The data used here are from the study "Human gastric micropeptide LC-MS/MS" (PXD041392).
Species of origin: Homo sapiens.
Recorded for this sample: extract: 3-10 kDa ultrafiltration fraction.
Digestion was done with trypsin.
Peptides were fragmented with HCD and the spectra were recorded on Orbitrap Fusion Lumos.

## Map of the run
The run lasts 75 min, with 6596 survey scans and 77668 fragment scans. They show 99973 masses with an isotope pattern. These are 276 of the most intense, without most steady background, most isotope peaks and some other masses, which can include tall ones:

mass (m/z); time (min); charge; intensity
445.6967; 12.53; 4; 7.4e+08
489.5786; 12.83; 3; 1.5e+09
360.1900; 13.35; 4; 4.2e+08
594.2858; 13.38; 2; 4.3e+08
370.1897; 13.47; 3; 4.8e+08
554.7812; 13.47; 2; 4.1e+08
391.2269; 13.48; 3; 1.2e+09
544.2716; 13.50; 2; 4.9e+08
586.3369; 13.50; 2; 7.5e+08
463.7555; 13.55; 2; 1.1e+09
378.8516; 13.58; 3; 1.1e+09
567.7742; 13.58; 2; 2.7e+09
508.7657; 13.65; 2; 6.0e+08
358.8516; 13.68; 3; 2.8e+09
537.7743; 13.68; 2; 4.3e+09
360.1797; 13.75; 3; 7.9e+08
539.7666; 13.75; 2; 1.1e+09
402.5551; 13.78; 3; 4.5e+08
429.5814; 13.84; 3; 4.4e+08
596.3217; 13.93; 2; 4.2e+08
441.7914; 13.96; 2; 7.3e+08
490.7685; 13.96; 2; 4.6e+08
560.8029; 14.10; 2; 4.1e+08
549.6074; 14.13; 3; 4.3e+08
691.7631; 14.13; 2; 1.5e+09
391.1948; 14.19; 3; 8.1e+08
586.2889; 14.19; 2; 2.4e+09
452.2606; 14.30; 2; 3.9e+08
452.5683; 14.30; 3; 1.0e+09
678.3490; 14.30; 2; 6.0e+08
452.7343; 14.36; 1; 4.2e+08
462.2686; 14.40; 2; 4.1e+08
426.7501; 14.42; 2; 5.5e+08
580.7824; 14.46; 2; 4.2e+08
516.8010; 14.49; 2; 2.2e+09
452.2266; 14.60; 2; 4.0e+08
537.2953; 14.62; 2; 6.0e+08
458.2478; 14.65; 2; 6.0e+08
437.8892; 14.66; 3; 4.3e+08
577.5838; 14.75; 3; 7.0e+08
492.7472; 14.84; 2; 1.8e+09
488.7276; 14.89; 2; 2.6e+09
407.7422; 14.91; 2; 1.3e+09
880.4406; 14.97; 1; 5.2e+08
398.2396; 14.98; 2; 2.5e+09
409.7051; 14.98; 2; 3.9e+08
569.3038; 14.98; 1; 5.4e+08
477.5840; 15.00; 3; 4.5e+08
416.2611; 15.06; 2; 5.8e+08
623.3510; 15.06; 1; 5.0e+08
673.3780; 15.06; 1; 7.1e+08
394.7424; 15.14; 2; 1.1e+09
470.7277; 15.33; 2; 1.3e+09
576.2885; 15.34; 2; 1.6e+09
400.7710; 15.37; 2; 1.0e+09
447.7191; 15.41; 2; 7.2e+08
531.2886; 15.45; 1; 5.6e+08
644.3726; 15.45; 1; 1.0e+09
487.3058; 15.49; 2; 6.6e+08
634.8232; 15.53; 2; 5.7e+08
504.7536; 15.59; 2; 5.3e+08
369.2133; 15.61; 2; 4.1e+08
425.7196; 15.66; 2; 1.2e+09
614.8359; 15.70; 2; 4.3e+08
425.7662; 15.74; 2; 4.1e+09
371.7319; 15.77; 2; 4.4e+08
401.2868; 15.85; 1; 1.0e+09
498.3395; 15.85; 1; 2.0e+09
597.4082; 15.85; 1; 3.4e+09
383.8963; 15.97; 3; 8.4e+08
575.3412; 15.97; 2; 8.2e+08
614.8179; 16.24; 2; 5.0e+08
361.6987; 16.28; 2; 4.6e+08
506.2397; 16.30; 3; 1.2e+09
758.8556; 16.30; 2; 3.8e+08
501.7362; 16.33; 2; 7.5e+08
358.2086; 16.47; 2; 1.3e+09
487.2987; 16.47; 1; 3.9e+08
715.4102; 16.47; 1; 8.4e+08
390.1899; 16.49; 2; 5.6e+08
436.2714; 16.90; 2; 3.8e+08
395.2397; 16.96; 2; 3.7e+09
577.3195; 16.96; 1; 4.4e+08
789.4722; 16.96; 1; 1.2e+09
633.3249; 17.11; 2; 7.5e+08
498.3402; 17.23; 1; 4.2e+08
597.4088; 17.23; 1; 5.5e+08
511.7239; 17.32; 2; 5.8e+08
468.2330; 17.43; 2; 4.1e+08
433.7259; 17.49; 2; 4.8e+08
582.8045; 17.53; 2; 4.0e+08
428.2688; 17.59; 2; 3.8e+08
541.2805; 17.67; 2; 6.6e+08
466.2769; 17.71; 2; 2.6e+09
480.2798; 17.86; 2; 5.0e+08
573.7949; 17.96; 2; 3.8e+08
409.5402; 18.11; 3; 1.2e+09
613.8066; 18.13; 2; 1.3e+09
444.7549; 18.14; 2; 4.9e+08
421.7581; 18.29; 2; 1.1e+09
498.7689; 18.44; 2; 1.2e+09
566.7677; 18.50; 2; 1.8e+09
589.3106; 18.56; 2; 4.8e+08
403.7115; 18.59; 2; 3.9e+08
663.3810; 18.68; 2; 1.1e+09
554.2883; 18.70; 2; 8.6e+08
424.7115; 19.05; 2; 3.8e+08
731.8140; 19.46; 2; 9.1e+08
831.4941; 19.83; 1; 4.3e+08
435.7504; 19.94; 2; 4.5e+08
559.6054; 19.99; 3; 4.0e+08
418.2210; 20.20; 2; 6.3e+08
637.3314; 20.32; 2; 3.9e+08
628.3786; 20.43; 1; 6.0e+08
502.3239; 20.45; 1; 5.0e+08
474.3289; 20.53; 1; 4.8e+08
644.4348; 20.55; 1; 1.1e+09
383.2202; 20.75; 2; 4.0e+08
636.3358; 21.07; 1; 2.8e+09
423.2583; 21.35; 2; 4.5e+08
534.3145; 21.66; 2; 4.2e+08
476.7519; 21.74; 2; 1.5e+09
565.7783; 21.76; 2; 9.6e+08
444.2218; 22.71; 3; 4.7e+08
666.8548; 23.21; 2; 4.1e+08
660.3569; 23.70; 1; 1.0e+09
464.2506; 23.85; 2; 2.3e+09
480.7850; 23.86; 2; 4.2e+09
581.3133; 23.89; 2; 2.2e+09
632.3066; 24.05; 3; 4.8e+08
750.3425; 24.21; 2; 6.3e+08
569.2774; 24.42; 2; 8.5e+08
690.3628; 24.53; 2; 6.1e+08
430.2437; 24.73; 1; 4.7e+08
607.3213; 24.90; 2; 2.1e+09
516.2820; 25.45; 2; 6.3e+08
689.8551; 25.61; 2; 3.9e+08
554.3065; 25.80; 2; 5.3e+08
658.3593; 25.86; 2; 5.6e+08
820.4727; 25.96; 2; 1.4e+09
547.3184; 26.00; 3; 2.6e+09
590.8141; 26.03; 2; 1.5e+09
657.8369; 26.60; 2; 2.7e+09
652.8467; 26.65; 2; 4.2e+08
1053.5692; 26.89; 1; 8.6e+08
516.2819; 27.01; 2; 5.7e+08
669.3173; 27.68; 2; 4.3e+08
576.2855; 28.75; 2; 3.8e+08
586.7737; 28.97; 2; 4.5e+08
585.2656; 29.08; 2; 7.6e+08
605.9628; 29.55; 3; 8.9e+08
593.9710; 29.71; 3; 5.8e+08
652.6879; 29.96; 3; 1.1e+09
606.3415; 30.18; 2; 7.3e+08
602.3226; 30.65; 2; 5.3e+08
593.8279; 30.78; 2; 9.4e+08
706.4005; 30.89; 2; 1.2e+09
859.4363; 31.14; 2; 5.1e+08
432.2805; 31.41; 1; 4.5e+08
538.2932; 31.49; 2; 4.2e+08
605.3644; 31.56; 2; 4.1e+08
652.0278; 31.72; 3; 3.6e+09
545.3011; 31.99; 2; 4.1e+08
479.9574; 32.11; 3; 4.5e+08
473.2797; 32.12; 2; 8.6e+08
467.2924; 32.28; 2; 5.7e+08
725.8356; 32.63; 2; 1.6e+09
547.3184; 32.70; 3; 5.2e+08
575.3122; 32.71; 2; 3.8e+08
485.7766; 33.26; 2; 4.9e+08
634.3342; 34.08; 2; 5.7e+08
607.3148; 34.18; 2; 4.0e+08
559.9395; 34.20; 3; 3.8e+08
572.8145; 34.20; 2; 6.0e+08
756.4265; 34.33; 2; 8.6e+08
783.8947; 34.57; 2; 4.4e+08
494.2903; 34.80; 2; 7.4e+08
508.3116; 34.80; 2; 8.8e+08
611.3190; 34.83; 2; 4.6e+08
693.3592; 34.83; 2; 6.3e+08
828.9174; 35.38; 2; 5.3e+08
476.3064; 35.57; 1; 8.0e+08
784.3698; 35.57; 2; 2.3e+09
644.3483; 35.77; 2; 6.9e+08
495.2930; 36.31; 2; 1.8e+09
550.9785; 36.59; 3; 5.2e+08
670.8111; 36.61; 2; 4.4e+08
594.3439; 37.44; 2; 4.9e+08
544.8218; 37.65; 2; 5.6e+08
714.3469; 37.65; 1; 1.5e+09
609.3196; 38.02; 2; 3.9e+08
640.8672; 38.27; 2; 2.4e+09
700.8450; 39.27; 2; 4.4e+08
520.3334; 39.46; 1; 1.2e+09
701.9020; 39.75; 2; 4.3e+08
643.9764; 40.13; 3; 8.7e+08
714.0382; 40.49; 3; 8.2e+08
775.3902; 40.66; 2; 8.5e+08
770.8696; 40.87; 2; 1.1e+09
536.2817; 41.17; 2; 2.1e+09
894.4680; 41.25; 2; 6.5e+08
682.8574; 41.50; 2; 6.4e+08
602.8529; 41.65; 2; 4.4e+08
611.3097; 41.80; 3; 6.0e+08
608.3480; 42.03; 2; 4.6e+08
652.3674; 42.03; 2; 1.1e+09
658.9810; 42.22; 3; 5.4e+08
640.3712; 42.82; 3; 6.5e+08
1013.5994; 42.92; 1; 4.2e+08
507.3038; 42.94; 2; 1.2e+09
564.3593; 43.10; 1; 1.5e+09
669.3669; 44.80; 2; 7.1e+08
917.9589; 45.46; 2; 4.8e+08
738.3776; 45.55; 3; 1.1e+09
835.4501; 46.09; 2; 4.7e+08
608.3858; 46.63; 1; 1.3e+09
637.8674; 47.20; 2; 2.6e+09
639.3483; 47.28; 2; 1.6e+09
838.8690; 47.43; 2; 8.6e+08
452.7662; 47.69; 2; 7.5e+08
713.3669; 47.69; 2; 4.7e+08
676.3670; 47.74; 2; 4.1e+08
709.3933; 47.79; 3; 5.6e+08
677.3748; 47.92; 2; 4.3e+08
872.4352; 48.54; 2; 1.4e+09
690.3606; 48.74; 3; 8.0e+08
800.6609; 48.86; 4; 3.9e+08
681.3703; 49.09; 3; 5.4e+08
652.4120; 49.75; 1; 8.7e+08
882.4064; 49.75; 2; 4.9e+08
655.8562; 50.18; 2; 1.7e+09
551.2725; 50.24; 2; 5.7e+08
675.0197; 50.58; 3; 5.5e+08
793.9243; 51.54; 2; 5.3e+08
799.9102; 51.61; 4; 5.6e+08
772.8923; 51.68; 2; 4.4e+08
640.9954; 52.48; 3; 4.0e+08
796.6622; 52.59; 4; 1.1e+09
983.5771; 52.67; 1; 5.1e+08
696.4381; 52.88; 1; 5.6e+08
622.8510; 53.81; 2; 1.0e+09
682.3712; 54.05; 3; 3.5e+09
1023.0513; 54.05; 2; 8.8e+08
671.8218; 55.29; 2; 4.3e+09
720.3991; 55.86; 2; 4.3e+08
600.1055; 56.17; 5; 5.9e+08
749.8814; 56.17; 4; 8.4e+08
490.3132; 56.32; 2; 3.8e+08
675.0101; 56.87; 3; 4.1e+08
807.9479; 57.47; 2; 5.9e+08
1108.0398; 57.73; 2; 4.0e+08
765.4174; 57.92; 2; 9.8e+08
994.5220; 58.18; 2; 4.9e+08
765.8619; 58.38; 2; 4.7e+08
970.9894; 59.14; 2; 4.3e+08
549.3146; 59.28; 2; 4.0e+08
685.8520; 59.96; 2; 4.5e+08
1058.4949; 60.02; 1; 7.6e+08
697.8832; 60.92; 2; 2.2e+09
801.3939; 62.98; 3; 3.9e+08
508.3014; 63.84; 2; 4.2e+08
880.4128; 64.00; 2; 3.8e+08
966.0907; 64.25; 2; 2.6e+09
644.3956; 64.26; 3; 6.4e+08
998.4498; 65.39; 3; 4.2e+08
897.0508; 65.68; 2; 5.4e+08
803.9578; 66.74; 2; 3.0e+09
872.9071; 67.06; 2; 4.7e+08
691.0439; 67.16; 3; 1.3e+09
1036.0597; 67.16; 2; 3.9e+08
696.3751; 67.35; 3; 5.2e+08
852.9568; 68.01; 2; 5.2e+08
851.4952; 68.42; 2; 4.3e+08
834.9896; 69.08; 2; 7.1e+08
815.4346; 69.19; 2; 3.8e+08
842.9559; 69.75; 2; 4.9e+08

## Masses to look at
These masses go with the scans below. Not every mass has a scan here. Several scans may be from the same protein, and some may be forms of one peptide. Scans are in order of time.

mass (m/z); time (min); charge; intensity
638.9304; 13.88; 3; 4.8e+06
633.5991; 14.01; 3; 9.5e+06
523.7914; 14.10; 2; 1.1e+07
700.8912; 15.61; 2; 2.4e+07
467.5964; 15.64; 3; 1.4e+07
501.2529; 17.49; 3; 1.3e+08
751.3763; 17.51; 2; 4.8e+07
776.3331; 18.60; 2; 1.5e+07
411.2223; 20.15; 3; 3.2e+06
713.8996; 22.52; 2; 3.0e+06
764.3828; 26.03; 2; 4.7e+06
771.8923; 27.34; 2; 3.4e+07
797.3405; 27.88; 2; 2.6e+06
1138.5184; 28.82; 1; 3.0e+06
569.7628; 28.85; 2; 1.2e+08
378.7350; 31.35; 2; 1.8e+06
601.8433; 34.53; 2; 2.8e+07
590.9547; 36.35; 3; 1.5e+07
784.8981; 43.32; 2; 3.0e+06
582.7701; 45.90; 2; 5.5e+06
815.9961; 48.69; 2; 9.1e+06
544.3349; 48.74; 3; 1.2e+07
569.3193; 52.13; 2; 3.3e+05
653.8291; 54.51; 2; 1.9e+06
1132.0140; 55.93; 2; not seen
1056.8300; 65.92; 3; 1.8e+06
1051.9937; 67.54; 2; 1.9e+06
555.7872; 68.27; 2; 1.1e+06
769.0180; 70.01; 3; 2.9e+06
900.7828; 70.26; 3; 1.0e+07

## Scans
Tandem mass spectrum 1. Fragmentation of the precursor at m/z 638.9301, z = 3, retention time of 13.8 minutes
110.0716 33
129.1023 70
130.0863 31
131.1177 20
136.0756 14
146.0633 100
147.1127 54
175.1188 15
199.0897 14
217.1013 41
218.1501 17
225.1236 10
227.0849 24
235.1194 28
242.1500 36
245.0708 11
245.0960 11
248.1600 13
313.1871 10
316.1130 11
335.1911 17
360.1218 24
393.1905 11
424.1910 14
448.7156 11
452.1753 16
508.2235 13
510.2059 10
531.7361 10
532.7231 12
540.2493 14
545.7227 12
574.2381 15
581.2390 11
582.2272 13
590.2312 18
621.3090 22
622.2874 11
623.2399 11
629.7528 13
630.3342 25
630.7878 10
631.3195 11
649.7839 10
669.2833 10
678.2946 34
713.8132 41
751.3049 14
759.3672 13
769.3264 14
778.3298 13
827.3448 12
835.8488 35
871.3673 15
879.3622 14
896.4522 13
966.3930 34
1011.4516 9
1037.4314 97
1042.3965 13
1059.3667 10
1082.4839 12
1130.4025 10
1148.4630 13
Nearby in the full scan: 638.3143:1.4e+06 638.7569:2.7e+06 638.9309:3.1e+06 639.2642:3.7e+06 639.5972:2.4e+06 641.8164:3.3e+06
Putative peptide: (+26.02)-M(+15.99)ADEAGSEADHEGTHSTK
P(correct): 90%
Protein: Fibrinogen alpha chain (FGA, P02671)
Identified fragments:
mz,ion
110.07,immonium H
129.10,y1-H2O
130.09,y1-NH3
146.06,a1
147.11,y1
217.10,a2
227.08,b2-H2O
245.10,b2
248.16,y2
316.11,internal-ADE
335.19,y3
360.12,b3
448.72,y8++
649.78,y12++
669.28,y13-H2O++
678.29,y13++
713.81,y14++
759.37,y7
769.33,y15-H2O++
778.33,y15++
835.85,y16++
871.37,y17++
1011.45,y9
1082.48,y10

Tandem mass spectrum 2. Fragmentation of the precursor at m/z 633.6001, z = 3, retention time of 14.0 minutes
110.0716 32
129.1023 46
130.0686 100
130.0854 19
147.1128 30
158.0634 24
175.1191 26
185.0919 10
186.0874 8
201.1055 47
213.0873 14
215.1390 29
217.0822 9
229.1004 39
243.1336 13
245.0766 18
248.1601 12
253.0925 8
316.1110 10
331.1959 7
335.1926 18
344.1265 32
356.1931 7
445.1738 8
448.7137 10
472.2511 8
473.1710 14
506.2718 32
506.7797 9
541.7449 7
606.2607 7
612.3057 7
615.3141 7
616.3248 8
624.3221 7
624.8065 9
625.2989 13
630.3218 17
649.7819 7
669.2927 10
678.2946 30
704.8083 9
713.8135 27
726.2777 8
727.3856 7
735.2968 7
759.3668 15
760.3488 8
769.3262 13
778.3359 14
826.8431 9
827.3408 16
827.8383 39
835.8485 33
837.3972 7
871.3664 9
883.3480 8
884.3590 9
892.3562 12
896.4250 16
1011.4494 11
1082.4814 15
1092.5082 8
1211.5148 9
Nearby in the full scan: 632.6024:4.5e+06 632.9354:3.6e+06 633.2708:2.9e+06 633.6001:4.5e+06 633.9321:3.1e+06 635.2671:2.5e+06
Against scan 1, the neutral mass is about 15.99 Da lighter. Recurring here: that scan's y9, y10, y12++, y13++, y14++, y15++, y16++ and y17++. Shifted by that mass: scan 1's b2 to 229.10, b3 to 344.13.
Putative peptide: (+26.02)-MADEAGSEADHEGTHSTK
P(correct): 90%
Protein: Fibrinogen alpha chain (FGA, P02671)
Identified fragments:
mz,ion
110.07,immonium H
129.10,y1-H2O
130.07,a1
130.09,y1-NH3
147.11,y1
158.06,b1
201.11,a2
217.08,internal-SE
229.10,b2
245.08,internal-DE
248.16,y2
253.09,internal-DH
316.11,internal-ADE
335.19,y3
344.13,b3
445.17,a4
448.71,y8++
472.25,y4
473.17,b4
541.74,y10++
606.26,y11++
612.31,y6-H2O
630.32,y6
649.78,y12++
669.29,y13-H2O++
678.29,y13++
704.81,y14-H2O++
713.81,y14++
759.37,y7
769.33,y15-H2O++
778.34,y15++
826.84,y16-H2O++
827.34,y16-NH3++
835.85,y16++
871.37,y17++
896.43,y8
1011.45,y9
1082.48,y10
1211.51,y11

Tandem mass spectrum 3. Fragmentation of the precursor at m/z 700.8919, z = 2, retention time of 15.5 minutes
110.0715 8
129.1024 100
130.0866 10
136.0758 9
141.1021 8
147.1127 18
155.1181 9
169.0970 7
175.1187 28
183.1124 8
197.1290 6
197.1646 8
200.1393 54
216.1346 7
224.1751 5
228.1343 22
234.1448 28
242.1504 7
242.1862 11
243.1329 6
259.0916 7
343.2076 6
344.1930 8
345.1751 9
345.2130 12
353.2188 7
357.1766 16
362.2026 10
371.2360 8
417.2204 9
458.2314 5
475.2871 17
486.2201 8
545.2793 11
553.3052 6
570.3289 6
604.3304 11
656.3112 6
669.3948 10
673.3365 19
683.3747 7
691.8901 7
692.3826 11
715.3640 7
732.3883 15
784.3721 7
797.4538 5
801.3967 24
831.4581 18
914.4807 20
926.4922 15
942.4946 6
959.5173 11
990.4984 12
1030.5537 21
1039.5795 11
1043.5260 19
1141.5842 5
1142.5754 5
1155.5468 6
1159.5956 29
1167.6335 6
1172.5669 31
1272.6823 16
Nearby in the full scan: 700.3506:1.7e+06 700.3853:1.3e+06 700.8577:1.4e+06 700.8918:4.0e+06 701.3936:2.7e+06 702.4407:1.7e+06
Putative peptide: KLEAQVQELQSK
P(correct): 99%
Protein: Myosin-11 (MYH11, P35749)
Identified fragments:
mz,ion
129.10,y1-H2O
130.09,y1-NH3
147.11,y1
200.14,internal-QV-CO
216.13,y2-H2O
224.18,b2-H2O
228.13,internal-QV
234.14,y2
242.15,internal-LQ
242.19,b2
243.13,internal-LE
344.19,y3-H2O
345.18,y3-NH3
353.22,b3-H2O
357.18,internal-VQE
362.20,y3
475.29,y4
570.33,b5
604.33,y5
669.39,b6
691.89,prec-H2O++
692.38,prec-NH3++
715.36,y6-NH3
732.39,y6
797.45,b7
831.46,y7
926.49,b8
942.49,y8-NH3
959.52,y8
1030.55,y9
1039.58,b9
1141.58,y10-H2O
1142.58,y10-NH3
1159.60,y10
1167.63,b10
1272.68,y11

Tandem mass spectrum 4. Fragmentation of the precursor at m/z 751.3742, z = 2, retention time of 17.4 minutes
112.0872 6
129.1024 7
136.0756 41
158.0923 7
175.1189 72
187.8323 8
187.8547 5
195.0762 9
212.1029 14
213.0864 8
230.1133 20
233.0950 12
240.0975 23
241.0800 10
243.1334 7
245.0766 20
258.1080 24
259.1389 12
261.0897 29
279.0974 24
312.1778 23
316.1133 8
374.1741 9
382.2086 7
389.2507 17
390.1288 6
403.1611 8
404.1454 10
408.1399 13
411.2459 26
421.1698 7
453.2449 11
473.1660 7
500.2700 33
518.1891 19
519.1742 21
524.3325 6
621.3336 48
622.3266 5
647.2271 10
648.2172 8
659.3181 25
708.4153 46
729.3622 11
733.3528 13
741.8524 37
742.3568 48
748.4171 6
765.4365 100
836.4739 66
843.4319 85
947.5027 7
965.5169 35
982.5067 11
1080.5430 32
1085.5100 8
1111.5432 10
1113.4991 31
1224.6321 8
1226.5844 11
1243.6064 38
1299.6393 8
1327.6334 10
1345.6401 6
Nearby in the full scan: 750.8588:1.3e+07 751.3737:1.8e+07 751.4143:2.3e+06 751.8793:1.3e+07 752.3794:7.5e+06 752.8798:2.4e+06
Putative peptide: MELERPGGNEITR
P(correct): 99%
Protein: Fibrinogen alpha chain (FGA, P02671)
Identified fragments:
mz,ion
112.09,immonium R-NH3
158.09,y1-NH3
175.12,y1
212.10,internal-PGG
233.10,a2
259.14,y2-NH3
261.09,b2
374.17,b3
389.25,y3
500.27,y9++
621.33,y11++
659.32,b5
843.43,y8
982.51,y9-NH3
1085.51,a10
1111.54,y10-NH3
1113.50,b10
1224.63,y11-NH3
1226.58,b11
1299.64,a12
1327.63,b12

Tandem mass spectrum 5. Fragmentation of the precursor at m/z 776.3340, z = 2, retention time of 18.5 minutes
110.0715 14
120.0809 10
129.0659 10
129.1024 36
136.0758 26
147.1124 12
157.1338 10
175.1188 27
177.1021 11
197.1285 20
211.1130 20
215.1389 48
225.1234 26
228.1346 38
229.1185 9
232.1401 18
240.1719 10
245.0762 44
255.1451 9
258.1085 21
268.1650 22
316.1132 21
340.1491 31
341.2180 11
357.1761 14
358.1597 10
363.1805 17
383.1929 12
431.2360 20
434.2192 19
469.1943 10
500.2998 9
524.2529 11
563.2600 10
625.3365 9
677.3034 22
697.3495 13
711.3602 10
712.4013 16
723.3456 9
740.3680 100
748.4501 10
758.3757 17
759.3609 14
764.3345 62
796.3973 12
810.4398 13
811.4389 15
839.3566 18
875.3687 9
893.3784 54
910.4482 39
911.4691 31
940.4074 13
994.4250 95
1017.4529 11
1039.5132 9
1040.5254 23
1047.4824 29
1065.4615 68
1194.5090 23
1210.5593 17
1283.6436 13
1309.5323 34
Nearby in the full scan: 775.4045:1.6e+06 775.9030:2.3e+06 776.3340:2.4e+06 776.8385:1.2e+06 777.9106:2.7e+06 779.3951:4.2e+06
Putative peptide: ELDEATESNEAMGR
P(correct): 99%
Protein: Myosin-11 (MYH11, P35749)
Identified fragments:
mz,ion
175.12,y1
215.14,a2
225.12,b2-H2O
229.12,internal-LD
232.14,y2
245.08,internal-DE
316.11,internal-DEA
340.15,b3-H2O
358.16,b3
363.18,y3
434.22,y4
469.19,b4-H2O
563.26,y5
677.30,y6
764.33,y7
875.37,b8
893.38,y8
994.43,y9
1065.46,y10
1194.51,y11
1309.53,y12

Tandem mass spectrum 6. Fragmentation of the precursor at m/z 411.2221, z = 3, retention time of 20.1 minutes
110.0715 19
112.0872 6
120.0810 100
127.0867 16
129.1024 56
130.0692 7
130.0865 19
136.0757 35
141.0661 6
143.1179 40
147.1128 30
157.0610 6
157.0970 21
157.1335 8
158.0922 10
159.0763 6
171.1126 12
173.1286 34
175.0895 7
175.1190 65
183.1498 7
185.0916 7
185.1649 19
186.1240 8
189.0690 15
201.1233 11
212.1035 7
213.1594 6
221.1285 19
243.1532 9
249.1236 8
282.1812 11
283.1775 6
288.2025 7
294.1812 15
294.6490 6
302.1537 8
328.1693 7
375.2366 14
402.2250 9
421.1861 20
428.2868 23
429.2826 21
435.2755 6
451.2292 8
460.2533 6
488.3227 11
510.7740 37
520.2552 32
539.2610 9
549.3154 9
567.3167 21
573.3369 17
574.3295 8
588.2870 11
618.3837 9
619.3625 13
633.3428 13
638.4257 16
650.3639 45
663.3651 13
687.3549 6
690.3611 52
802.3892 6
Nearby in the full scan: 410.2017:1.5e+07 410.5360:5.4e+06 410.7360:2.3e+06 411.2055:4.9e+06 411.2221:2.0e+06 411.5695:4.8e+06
Putative peptide: (+26.02)-IMGPNYTPGKK
P(correct): 35%
Protein: Elongation factor 2 (EEF2, P13639), if the peptide is right
Identified fragments:
mz,ion
129.10,y1-H2O
130.09,y1-NH3
136.08,immonium Y
147.11,y1
243.15,a2
328.17,b3
429.28,y4
539.26,b5

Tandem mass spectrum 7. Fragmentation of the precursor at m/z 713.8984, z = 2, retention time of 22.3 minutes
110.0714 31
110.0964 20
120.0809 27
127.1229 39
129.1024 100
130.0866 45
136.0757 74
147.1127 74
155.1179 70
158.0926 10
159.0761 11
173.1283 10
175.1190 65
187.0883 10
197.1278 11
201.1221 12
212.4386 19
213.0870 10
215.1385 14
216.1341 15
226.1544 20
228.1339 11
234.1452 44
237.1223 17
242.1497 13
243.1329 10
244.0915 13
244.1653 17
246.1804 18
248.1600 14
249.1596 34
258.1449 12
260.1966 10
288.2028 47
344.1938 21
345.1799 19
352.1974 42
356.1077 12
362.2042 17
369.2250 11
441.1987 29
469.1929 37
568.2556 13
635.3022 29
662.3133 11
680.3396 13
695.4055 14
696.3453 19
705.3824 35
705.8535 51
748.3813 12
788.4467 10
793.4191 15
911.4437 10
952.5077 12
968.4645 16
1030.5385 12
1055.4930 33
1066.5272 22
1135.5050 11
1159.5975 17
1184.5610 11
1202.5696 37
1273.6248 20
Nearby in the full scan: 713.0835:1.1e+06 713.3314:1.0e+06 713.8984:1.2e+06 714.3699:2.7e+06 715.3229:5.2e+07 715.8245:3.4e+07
Relative to scan 3, this peptide measures about 26.01 Da heavier. Recurring here: scan 3's y1, y2, y3, y9 and y10. Shifted by that mass: scan 3's b6 to 695.41, b8 to 952.51.
Putative peptide: (+26.02)-KLEAQVQELQSK
P(correct): 50%
Protein: Myosin-11 (MYH11, P35749), if the peptide is right
Identified fragments:
mz,ion
127.12,a1
129.10,y1-H2O
130.09,y1-NH3
147.11,y1
155.12,b1
216.13,y2-H2O
234.15,y2
344.19,y3-H2O
345.18,y3-NH3
362.20,y3
695.41,b6
705.38,prec-NH3++
952.51,b8
1030.54,y9
1159.60,y10

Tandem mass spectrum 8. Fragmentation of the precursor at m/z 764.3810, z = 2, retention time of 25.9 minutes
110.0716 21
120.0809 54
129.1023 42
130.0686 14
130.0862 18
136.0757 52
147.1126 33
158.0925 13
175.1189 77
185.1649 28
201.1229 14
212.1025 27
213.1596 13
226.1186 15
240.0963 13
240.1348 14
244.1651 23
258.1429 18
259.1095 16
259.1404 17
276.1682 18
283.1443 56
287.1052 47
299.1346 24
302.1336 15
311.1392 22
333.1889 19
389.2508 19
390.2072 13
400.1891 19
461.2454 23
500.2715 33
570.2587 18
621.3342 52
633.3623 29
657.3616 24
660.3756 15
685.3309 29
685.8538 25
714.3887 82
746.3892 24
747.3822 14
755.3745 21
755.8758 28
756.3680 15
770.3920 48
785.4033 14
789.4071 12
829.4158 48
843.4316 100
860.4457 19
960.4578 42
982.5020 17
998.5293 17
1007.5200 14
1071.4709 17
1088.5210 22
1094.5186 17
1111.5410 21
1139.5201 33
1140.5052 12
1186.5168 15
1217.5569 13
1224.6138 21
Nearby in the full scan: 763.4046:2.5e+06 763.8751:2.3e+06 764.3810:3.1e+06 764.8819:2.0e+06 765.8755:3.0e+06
Relative to scan 4, the neutral mass is about 26.01 Da heavier. The peaks in common include that scan's y1, y3, y8, y9++ and y11++. Shifted by that mass: that scan's b2 to 287.11, b3 to 400.19, b5 to 685.33, b10 to 1139.52.
Putative peptide: (+26.02)-MELERPGGNEITR
P(correct): 90%
Protein: Fibrinogen alpha chain (FGA, P02671)
Identified fragments:
mz,ion
130.07,a1
158.09,y1-NH3
175.12,y1
212.10,internal-PGG
259.11,a2
259.14,y2-NH3
276.17,y2
287.11,b2
389.25,y3
400.19,b3
500.27,y9++
570.26,b10++
621.33,y11++
685.33,b5
685.85,y12++
746.39,y7
755.37,prec-H2O++
755.88,prec-NH3++
843.43,y8
982.50,y9-NH3
1111.54,y10-NH3
1139.52,b10
1224.61,y11-NH3

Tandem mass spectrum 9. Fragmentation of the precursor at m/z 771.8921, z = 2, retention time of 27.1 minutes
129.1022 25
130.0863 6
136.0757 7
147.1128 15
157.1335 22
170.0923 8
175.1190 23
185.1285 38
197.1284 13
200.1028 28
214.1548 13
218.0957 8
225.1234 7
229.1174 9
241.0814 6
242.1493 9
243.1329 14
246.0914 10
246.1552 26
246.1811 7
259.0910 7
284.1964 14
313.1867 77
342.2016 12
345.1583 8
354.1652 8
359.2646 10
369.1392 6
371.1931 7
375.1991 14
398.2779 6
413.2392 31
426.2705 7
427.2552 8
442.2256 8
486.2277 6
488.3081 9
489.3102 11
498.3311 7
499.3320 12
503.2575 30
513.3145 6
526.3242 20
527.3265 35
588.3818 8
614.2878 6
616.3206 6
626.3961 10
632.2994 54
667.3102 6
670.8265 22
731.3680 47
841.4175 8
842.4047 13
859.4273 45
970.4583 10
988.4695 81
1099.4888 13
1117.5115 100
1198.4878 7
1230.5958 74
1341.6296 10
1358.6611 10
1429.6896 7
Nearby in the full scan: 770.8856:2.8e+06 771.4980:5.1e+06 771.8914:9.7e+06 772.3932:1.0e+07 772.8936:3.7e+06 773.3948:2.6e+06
Putative peptide: IAQLEEQVEQEAR
P(correct): 99%
Protein: Myosin-11 (MYH11, P35749)
Identified fragments:
mz,ion
157.13,a2
175.12,y1
185.13,b2
200.10,internal-AQ
214.15,internal-QL-CO
225.12,internal-LE-H2O
229.12,internal-VE
241.08,internal-EE-H2O
242.15,internal-QL
243.13,internal-LE
246.16,y2
259.09,internal-EE
313.19,b3
371.19,internal-QLE
375.20,y3
398.28,a4
426.27,b4
486.23,y4-NH3
503.26,y4
614.29,y5-H2O
632.30,y5
670.83,y11-H2O++
731.37,y6
841.42,y7-H2O
842.40,y7-NH3
859.43,y7
970.46,y8-H2O
988.47,y8
1117.51,y9
1230.60,y10
1341.63,y11-NH3
1358.66,y11
1429.69,y12

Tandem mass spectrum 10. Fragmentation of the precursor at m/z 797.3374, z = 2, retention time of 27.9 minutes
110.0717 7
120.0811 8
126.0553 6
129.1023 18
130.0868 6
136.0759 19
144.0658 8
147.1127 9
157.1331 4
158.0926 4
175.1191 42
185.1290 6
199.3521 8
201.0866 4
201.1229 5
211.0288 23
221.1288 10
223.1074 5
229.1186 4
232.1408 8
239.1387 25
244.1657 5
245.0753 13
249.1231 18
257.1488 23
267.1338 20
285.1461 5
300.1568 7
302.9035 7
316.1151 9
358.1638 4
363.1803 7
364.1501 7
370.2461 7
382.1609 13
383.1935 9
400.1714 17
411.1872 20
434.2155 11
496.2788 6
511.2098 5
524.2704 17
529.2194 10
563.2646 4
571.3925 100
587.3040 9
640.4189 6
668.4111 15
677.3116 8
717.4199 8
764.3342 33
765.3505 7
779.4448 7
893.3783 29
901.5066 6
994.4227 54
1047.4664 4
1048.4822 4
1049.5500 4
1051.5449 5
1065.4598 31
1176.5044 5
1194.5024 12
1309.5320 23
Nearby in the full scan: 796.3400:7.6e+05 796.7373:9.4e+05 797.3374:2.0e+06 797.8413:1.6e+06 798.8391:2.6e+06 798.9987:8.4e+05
Against scan 5, this peptide measures about 42.01 Da heavier. Shared peaks include that scan's y5, y6, y7, y8, y9, y10, y11 and y12. Moved by the same mass: that scan's b3 to 400.17.
Putative peptide: (+42.01)-ELDEATESNEAMGR
P(correct): 50%
Protein: Myosin-11 (MYH11, P35749), if the peptide is right
Identified fragments:
mz,ion
144.07,a1
158.09,y1-NH3
175.12,y1
201.09,internal-EA
201.12,internal-LD-CO
229.12,internal-LD
232.14,y2
245.08,internal-DE
257.15,a2
267.13,b2-H2O
285.15,b2
316.12,internal-DEA
358.16,internal-LDE
363.18,y3
382.16,b3-H2O
400.17,b3
434.22,y4
511.21,b4-H2O
529.22,b4
563.26,y5
677.31,y6
764.33,y7
893.38,y8
994.42,y9
1047.47,y10-H2O
1065.46,y10
1176.50,y11-H2O
1194.50,y11
1309.53,y12

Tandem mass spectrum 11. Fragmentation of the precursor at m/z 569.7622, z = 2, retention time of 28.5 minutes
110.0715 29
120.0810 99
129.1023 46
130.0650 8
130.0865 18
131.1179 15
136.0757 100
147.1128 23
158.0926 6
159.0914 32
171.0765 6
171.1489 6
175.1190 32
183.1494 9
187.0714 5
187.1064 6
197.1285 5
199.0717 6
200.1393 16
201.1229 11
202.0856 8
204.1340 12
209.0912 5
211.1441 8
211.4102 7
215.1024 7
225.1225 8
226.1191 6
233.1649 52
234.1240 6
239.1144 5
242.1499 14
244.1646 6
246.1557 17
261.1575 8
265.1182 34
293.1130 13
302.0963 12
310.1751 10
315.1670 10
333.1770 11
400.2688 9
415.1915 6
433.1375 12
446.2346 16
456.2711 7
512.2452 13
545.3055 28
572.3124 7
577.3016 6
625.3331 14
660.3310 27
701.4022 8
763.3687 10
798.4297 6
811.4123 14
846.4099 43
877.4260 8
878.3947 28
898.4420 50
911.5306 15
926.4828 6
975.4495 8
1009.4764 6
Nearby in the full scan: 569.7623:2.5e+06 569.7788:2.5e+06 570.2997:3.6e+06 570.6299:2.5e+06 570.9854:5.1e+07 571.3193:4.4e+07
Putative peptide: YEWDVAEAR
P(correct): 99%
Protein: Elongation factor 2 (EEF2, P13639)
Identified fragments:
mz,ion
136.08,immonium Y
158.09,y1-NH3
159.09,immonium W
175.12,y1
246.16,y2
265.12,a2
293.11,b2
415.19,y7-NH3++
446.23,y4
545.31,y5
660.33,y6
846.41,y7
975.45,y8

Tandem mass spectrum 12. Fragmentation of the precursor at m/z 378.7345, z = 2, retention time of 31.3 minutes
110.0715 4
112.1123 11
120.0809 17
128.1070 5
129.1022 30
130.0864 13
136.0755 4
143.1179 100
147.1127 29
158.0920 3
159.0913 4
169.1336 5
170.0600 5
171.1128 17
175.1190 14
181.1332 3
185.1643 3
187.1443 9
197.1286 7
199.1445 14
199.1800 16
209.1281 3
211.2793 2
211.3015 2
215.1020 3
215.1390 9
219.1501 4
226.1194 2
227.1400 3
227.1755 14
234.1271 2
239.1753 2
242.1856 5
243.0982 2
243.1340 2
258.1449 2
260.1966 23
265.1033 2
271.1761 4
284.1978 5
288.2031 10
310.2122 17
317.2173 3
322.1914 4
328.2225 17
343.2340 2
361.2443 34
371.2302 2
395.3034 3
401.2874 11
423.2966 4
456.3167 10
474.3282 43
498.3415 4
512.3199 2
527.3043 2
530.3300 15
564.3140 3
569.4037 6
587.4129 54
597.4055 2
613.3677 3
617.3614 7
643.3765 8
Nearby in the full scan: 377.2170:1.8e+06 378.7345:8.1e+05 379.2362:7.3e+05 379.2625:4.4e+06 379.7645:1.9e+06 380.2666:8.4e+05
Putative peptide: unidentified

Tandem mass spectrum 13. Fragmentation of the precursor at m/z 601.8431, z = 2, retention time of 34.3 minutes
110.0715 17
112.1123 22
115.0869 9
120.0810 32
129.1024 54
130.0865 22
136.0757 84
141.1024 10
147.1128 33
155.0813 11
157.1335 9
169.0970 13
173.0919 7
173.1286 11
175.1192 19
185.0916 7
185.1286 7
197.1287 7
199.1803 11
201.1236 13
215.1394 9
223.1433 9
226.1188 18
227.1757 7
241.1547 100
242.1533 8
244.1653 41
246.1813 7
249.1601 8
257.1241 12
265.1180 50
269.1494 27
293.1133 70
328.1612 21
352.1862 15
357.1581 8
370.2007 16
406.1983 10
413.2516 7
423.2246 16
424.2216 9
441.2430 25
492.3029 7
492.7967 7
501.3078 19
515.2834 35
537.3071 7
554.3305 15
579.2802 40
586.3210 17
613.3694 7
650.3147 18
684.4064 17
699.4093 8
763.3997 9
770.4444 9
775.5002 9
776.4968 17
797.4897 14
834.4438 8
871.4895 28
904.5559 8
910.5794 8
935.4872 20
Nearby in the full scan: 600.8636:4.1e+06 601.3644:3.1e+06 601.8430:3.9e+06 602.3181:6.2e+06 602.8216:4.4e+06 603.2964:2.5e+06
Putative peptide: YEILAANAIPK
P(correct): 99%
Protein: Myosin-11 (MYH11, P35749)
Identified fragments:
mz,ion
129.10,y1-H2O
130.09,y1-NH3
136.08,immonium Y
147.11,y1
244.17,y2
257.12,internal-AAN
265.12,a2
293.11,b2
328.16,internal-AANA
406.20,b3
613.37,y6
684.41,y7
797.49,y8
910.58,y9

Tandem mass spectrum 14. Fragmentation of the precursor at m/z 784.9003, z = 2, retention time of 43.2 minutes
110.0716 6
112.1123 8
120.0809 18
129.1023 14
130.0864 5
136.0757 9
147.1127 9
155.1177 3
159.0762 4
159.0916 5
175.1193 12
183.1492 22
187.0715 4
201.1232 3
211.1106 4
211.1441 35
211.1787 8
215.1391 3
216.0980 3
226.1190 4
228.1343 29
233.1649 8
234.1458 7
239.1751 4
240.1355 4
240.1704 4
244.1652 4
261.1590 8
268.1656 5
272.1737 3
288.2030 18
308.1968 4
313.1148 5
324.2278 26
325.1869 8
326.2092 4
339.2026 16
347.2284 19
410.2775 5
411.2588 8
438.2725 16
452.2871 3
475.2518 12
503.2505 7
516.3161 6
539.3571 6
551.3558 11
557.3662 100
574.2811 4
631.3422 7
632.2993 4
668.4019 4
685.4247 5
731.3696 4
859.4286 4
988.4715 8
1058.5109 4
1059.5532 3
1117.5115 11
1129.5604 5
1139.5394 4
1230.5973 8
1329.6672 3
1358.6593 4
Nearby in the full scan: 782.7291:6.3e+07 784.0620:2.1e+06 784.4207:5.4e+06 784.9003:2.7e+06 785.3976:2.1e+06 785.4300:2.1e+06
Relative to scan 9, the neutral mass is about 26.02 Da heavier. Shared peaks include that scan's y1, y5, y6, y7, y8, y9, y10 and y11. Moved by the same mass: scan 9's b2 to 211.14, b3 to 339.20, b4 to 452.29.
Putative peptide: (+26.02)-IAQLEEQVEQEAR
P(correct): 85%
Protein: Myosin-11 (MYH11, P35749)
Identified fragments:
mz,ion
112.11,a1
175.12,y1
183.15,a2
211.14,b2
339.20,b3
452.29,b4
632.30,y5
731.37,y6
859.43,y7
988.47,y8
1117.51,y9
1230.60,y10
1358.66,y11

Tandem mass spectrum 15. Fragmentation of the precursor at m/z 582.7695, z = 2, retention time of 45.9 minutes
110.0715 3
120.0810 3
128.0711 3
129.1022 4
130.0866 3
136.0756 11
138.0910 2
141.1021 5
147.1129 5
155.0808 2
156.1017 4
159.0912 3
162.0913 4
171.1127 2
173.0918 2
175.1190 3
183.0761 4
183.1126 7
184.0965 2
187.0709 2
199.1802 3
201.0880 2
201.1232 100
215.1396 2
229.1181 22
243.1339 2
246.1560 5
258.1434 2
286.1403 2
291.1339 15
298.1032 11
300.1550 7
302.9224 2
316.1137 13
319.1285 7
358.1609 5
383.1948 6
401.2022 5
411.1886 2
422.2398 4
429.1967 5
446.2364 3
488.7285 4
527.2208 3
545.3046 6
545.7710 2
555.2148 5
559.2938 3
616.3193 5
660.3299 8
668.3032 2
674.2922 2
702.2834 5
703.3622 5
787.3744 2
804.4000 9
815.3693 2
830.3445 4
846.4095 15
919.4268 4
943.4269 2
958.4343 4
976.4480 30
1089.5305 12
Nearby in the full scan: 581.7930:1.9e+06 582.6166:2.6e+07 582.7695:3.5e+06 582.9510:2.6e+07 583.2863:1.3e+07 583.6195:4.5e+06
Relative to scan 11, this peptide measures about 26.01 Da heavier. Shared peaks include that scan's y1, y2, y4, y5, y6 and y7. Moved by the same mass: that scan's b2 to 319.13.
Putative peptide: (+26.02)-YEWDVAEAR
P(correct): 70%
Protein: Elongation factor 2 (EEF2, P13639), if the peptide is right
Identified fragments:
mz,ion
136.08,immonium Y
159.09,immonium W
162.09,a1
175.12,y1
246.16,y2
291.13,a2
319.13,b2
446.24,y4
545.30,y5
660.33,y6
846.41,y7
958.43,y8-NH3

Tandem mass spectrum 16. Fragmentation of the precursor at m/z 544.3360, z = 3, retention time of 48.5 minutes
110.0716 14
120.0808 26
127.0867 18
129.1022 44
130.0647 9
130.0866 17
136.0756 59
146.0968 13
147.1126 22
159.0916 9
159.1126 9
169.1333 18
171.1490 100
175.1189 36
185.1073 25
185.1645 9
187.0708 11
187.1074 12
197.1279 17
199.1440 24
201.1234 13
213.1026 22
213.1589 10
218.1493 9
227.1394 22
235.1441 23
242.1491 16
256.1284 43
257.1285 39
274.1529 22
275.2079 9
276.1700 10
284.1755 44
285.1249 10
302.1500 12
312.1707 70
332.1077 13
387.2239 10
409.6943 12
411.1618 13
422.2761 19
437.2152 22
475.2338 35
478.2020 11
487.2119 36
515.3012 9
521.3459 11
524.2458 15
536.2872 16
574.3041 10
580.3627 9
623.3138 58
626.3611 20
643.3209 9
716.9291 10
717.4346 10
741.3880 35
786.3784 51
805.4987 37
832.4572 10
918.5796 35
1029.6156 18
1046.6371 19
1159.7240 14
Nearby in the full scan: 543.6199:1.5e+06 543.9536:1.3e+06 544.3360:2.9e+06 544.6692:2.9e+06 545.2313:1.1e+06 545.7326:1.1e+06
Putative peptide: VVSSVLQLGNIVFKK
P(correct): 99%
Protein: Myosin-11 (MYH11, P35749)
Identified fragments:
mz,ion
120.08,immonium F
129.10,y1-H2O
130.09,y1-NH3
147.11,y1
171.15,a2
199.14,b2
275.21,y2
387.22,internal-SSVL
422.28,y3
521.35,y4
580.36,y10++
716.93,y13++
717.43,y13++ M+1
805.50,y7
918.58,y8
1029.62,y9-NH3
1046.64,y9
1159.72,y10

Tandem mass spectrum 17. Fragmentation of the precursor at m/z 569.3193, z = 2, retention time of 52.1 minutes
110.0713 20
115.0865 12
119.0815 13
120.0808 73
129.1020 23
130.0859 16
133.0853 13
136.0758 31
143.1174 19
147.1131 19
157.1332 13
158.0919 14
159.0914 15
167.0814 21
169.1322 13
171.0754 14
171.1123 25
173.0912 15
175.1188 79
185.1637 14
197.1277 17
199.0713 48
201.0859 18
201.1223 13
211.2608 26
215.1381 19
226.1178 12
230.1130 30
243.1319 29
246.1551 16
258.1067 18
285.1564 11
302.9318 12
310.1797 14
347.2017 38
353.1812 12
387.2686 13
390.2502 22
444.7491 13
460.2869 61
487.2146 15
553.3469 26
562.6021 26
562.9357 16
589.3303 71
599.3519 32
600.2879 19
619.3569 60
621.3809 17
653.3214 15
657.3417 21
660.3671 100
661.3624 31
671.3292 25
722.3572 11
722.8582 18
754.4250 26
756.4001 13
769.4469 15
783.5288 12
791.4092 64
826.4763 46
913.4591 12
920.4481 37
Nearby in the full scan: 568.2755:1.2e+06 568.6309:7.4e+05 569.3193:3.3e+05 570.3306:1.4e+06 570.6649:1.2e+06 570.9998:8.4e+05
Putative peptide: (+26.02)-DGLGGLPDIVR
P(correct): 85%
Protein: Ubiquitin carboxyl-terminal hydrolase 5 (USP5, P45974)
Identified fragments:
mz,ion
158.09,y1-NH3
171.08,a2
175.12,y1
199.07,b2
387.27,y3
599.35,y5
769.45,y7
826.48,y8

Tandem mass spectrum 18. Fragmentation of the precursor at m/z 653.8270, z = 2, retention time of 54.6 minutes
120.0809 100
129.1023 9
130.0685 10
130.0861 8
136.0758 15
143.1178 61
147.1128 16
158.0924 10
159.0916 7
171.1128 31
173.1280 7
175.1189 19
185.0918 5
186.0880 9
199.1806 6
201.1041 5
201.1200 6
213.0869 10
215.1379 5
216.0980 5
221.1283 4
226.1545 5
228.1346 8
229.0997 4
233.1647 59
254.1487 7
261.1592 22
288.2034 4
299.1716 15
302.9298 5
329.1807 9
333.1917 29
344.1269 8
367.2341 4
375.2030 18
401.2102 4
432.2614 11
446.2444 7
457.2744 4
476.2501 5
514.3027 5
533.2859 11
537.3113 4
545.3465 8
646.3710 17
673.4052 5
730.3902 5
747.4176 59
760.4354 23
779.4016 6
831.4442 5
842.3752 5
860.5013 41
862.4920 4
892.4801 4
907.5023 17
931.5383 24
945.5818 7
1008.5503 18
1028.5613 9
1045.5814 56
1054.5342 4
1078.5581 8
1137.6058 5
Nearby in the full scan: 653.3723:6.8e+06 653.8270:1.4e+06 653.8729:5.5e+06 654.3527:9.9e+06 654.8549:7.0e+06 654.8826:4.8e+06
Putative peptide: (+26.02)-MADALDNYVIR
P(correct): 35%
Protein: Propionyl-CoA carboxylase alpha chain, mitochondrial (PCCA, P05165), if the peptide is right
Identified fragments:
mz,ion
130.07,a1
136.08,immonium Y
158.09,y1-NH3
175.12,y1
201.10,a2
229.10,b2
288.20,y2
344.13,b3
779.40,y6
892.48,y7
1078.56,y9

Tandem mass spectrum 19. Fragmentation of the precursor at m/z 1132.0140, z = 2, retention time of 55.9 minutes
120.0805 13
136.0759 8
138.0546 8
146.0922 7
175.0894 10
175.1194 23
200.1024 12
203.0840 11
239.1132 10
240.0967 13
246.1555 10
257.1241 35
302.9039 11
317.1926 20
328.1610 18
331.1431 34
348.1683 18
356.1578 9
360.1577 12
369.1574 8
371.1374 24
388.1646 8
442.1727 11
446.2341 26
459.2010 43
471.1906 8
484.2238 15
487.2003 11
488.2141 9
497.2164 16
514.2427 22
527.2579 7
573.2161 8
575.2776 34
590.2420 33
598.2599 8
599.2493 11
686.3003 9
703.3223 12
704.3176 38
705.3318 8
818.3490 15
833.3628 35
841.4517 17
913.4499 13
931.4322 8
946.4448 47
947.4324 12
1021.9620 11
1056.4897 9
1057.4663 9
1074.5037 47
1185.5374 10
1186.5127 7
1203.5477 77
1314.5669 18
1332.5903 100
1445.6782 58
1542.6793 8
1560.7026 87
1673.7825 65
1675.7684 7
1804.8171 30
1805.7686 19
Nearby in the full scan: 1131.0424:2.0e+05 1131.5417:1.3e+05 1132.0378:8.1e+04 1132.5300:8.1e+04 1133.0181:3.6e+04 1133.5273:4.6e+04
Putative peptide: MAQQMLDLEEQLEEEEAAR
P(correct): 99%
Protein: Myosin-11 (MYH11, P35749)
Identified fragments:
mz,ion
175.09,a2
175.12,y1
200.10,internal-AQ
203.08,b2
246.16,y2
257.12,internal-QQ
317.19,y3
328.16,internal-AQQ
331.14,b3
360.16,internal-MLD
388.16,internal-QQM
442.17,b4-NH3
446.23,y4
459.20,b4
487.20,internal-DLEE
488.21,internal-QMLD
573.22,b5-NH3
575.28,y5
590.24,b5
686.30,b6-NH3
703.32,b6
704.32,y6
818.35,b7
833.36,y7
931.43,b8
946.44,y8
1021.96,y17-H2O++
1056.49,y9-H2O
1074.50,y9
1185.54,y10-H2O
1186.51,y10-NH3
1203.55,y10
1314.57,y11-H2O
1332.59,y11
1445.68,y12
1542.68,b13-NH3
1560.70,y13
1673.78,y14
1804.82,y15

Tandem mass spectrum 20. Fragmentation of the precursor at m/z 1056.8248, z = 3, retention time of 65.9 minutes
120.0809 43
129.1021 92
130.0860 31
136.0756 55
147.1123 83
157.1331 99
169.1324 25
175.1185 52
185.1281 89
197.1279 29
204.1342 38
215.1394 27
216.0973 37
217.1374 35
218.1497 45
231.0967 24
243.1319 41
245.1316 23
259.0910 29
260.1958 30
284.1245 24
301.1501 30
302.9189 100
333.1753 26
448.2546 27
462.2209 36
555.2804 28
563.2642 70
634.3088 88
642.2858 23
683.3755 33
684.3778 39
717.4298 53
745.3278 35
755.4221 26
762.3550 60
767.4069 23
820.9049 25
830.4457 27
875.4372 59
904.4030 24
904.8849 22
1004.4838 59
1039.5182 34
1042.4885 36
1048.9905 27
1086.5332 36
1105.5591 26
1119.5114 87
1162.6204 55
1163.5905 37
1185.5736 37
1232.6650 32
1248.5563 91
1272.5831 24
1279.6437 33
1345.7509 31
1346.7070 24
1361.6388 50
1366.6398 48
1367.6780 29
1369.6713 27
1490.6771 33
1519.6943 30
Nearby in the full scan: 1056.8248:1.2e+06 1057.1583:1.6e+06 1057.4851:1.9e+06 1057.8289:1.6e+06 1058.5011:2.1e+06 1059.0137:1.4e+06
Putative peptide: ALETQM(+15.99)EEMKTQLEELEDELQATEDAK
P(correct): 70%
Lower-ranked matches: ALETQMEEM(+15.99)KTQLEELEDELQATEDAK, 30%
Too few site-determining ions to place the modification firmly.
Protein: Myosin-11 (MYH11, P35749)
Identified fragments, taking the likeliest candidate:
mz,ion
129.10,y1-H2O
130.09,y1-NH3
147.11,y1
157.13,a2
185.13,b2
218.15,y2
301.15,internal-QAT
333.18,y3
462.22,y4
563.26,y5
745.33,y7-NH3
762.36,y7
875.44,y8
904.40,b15++
1004.48,y9
1119.51,y10
1248.56,y11
1361.64,y12
1490.68,y13

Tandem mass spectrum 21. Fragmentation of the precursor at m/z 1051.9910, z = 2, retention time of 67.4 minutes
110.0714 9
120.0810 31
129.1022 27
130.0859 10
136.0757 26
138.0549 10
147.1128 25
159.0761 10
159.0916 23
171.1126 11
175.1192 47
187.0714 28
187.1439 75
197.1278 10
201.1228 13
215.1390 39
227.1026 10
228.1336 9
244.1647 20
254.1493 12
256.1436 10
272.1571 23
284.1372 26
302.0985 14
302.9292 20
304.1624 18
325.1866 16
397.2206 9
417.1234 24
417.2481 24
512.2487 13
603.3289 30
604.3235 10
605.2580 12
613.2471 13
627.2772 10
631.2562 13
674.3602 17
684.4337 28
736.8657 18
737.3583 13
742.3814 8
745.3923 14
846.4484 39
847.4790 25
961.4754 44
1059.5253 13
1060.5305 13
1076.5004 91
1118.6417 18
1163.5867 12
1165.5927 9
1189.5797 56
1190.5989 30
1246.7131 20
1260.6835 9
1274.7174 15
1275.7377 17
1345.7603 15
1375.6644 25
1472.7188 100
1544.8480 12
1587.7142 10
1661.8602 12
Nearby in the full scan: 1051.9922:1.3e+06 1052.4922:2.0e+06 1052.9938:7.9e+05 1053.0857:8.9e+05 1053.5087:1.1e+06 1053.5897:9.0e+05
Putative peptide: TLGEDDPWLDDTAAWIER
P(correct): 99%
Protein: U4/U6.U5 tri-snRNP-associated protein 1 (SART1, O43290)
Identified fragments:
mz,ion
159.08,internal-GE-CO
159.09,immonium W
171.11,internal-LG
175.12,y1
187.07,internal-GE
187.14,a2
197.13,b2-H2O
215.14,b2
244.16,a3
254.15,b3-H2O
256.14,internal-PW-CO
272.16,b3
284.14,internal-PW
302.10,internal-GED
304.16,y2
397.22,internal-PWL
417.12,internal-GEDD
417.25,y3
512.25,internal-DPWL
603.33,y4
613.25,b6-H2O
627.28,internal-PWLDD
631.26,b6
674.36,y5
736.87,y12++
745.39,y6
846.45,y7
961.48,y8
1076.50,y9
1189.58,y10
1375.66,y11
1472.72,y12

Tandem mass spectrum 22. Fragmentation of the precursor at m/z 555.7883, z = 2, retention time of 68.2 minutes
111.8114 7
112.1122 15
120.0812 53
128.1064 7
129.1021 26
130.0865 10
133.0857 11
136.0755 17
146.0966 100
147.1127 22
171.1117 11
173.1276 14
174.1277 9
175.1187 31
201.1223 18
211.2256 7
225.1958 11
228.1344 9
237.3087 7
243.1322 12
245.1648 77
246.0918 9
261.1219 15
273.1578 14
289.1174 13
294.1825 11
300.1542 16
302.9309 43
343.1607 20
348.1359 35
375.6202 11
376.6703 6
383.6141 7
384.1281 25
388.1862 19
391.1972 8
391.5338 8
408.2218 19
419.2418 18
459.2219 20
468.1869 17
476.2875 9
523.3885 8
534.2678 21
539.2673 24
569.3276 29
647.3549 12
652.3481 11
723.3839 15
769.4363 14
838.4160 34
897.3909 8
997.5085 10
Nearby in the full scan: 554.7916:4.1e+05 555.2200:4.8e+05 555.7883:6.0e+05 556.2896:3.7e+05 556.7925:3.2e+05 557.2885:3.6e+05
Putative peptide: (+26.02)-VFDAIMNFK
P(correct): 90%
Protein: Elongation factor 2 (EEF2, P13639)
Identified fragments:
mz,ion
120.08,immonium F
129.10,y1-H2O
130.09,y1-NH3
147.11,y1
245.16,a2
273.16,b2
294.18,y2
300.15,internal-DAI
388.19,b3
391.20,y3-NH3
408.22,y3
459.22,b4
539.27,y4
652.35,y5
723.38,y6
838.42,y7

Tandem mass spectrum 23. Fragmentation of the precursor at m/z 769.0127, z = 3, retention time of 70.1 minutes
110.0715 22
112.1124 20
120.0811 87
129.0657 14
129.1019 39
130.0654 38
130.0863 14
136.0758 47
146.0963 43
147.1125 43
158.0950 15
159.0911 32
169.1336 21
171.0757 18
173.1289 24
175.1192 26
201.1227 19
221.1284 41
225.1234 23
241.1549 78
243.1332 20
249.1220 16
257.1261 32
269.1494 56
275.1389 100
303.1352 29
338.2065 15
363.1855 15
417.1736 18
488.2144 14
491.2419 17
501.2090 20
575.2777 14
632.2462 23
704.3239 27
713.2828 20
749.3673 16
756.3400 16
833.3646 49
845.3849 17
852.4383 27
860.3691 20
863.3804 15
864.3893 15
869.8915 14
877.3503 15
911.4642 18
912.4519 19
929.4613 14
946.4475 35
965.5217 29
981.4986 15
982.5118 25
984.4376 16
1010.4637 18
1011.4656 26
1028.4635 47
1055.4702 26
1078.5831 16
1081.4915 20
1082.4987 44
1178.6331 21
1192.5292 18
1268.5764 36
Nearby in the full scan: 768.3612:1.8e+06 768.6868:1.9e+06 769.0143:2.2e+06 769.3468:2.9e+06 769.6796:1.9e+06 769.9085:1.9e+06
Putative peptide: (+42.01)-MAQQMLDLEEQLEEEEAAR
P(correct): 30%
Protein: Myosin-11 (MYH11, P35749), if the peptide is right
Identified fragments:
mz,ion
158.10,y1-NH3
175.12,y1
501.21,b4
575.28,y5
632.25,b5
704.32,y6
833.36,y7
860.37,b7
946.45,y8

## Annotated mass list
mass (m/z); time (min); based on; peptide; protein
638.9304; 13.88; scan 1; (+26.02)-M(+15.99)ADEAGSEADHEGTHSTK; FGA
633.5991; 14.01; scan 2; (+26.02)-MADEAGSEADHEGTHSTK; FGA
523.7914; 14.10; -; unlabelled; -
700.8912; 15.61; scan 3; KLEAQVQELQSK; MYH11
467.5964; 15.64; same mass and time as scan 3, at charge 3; KLEAQVQELQSK; MYH11
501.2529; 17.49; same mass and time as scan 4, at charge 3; MELERPGGNEITR; FGA
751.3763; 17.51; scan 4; MELERPGGNEITR; FGA
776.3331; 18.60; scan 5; ELDEATESNEAMGR; MYH11
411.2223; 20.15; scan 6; (+26.02)-IMGPNYTPGKK (only a guess); EEF2, if the peptide is right
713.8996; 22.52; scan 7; (+26.02)-KLEAQVQELQSK (uncertain); MYH11, if the peptide is right
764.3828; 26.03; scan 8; (+26.02)-MELERPGGNEITR; FGA
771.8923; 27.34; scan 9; IAQLEEQVEQEAR; MYH11
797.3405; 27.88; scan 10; (+42.01)-ELDEATESNEAMGR (uncertain); MYH11, if the peptide is right
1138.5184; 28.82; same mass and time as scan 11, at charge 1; YEWDVAEAR; EEF2
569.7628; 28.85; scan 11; YEWDVAEAR; EEF2
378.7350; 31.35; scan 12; unlabelled; -
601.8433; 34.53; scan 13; YEILAANAIPK; MYH11
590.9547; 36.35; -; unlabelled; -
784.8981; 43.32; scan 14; (+26.02)-IAQLEEQVEQEAR; MYH11
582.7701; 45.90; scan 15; (+26.02)-YEWDVAEAR (uncertain); EEF2, if the peptide is right
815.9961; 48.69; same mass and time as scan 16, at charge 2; VVSSVLQLGNIVFKK; MYH11
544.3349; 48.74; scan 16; VVSSVLQLGNIVFKK; MYH11
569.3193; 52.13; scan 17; (+26.02)-DGLGGLPDIVR; USP5
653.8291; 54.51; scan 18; (+26.02)-MADALDNYVIR (only a guess); PCCA, if the peptide is right
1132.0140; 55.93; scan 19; MAQQMLDLEEQLEEEEAAR; MYH11
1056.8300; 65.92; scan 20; ALETQM(+15.99)EEMKTQLEELEDELQATEDAK (site uncertain); MYH11
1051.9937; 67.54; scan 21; TLGEDDPWLDDTAAWIER; SART1
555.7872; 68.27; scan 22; (+26.02)-VFDAIMNFK; EEF2
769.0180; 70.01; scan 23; (+42.01)-MAQQMLDLEEQLEEEEAAR (only a guess); MYH11, if the peptide is right
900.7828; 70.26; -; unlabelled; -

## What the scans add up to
- Scans 1, 2, 4 and 8: 2 peptides of Fibrinogen alpha chain (FGA, P02671). These scans cover residues 259-271 and 603-620 of its 866 residues.
- Scans 3, 5, 9, 13, 14, 16, 19 and 20: 7 peptides of Myosin-11 (MYH11, P35749). These scans cover residues 349-363, 728-738, 948-966, 1256-1267, 1536-1562, 1823-1835 and 1906-1919 of its 1972 residues. Scans 7, 10 and 23 may belong here too.
- Scans 11 and 22: 2 peptides of Elongation factor 2 (EEF2, P13639). These scans cover residues 300-308 and 639-647 of its 858 residues. Scans 6 and 15 may belong here too.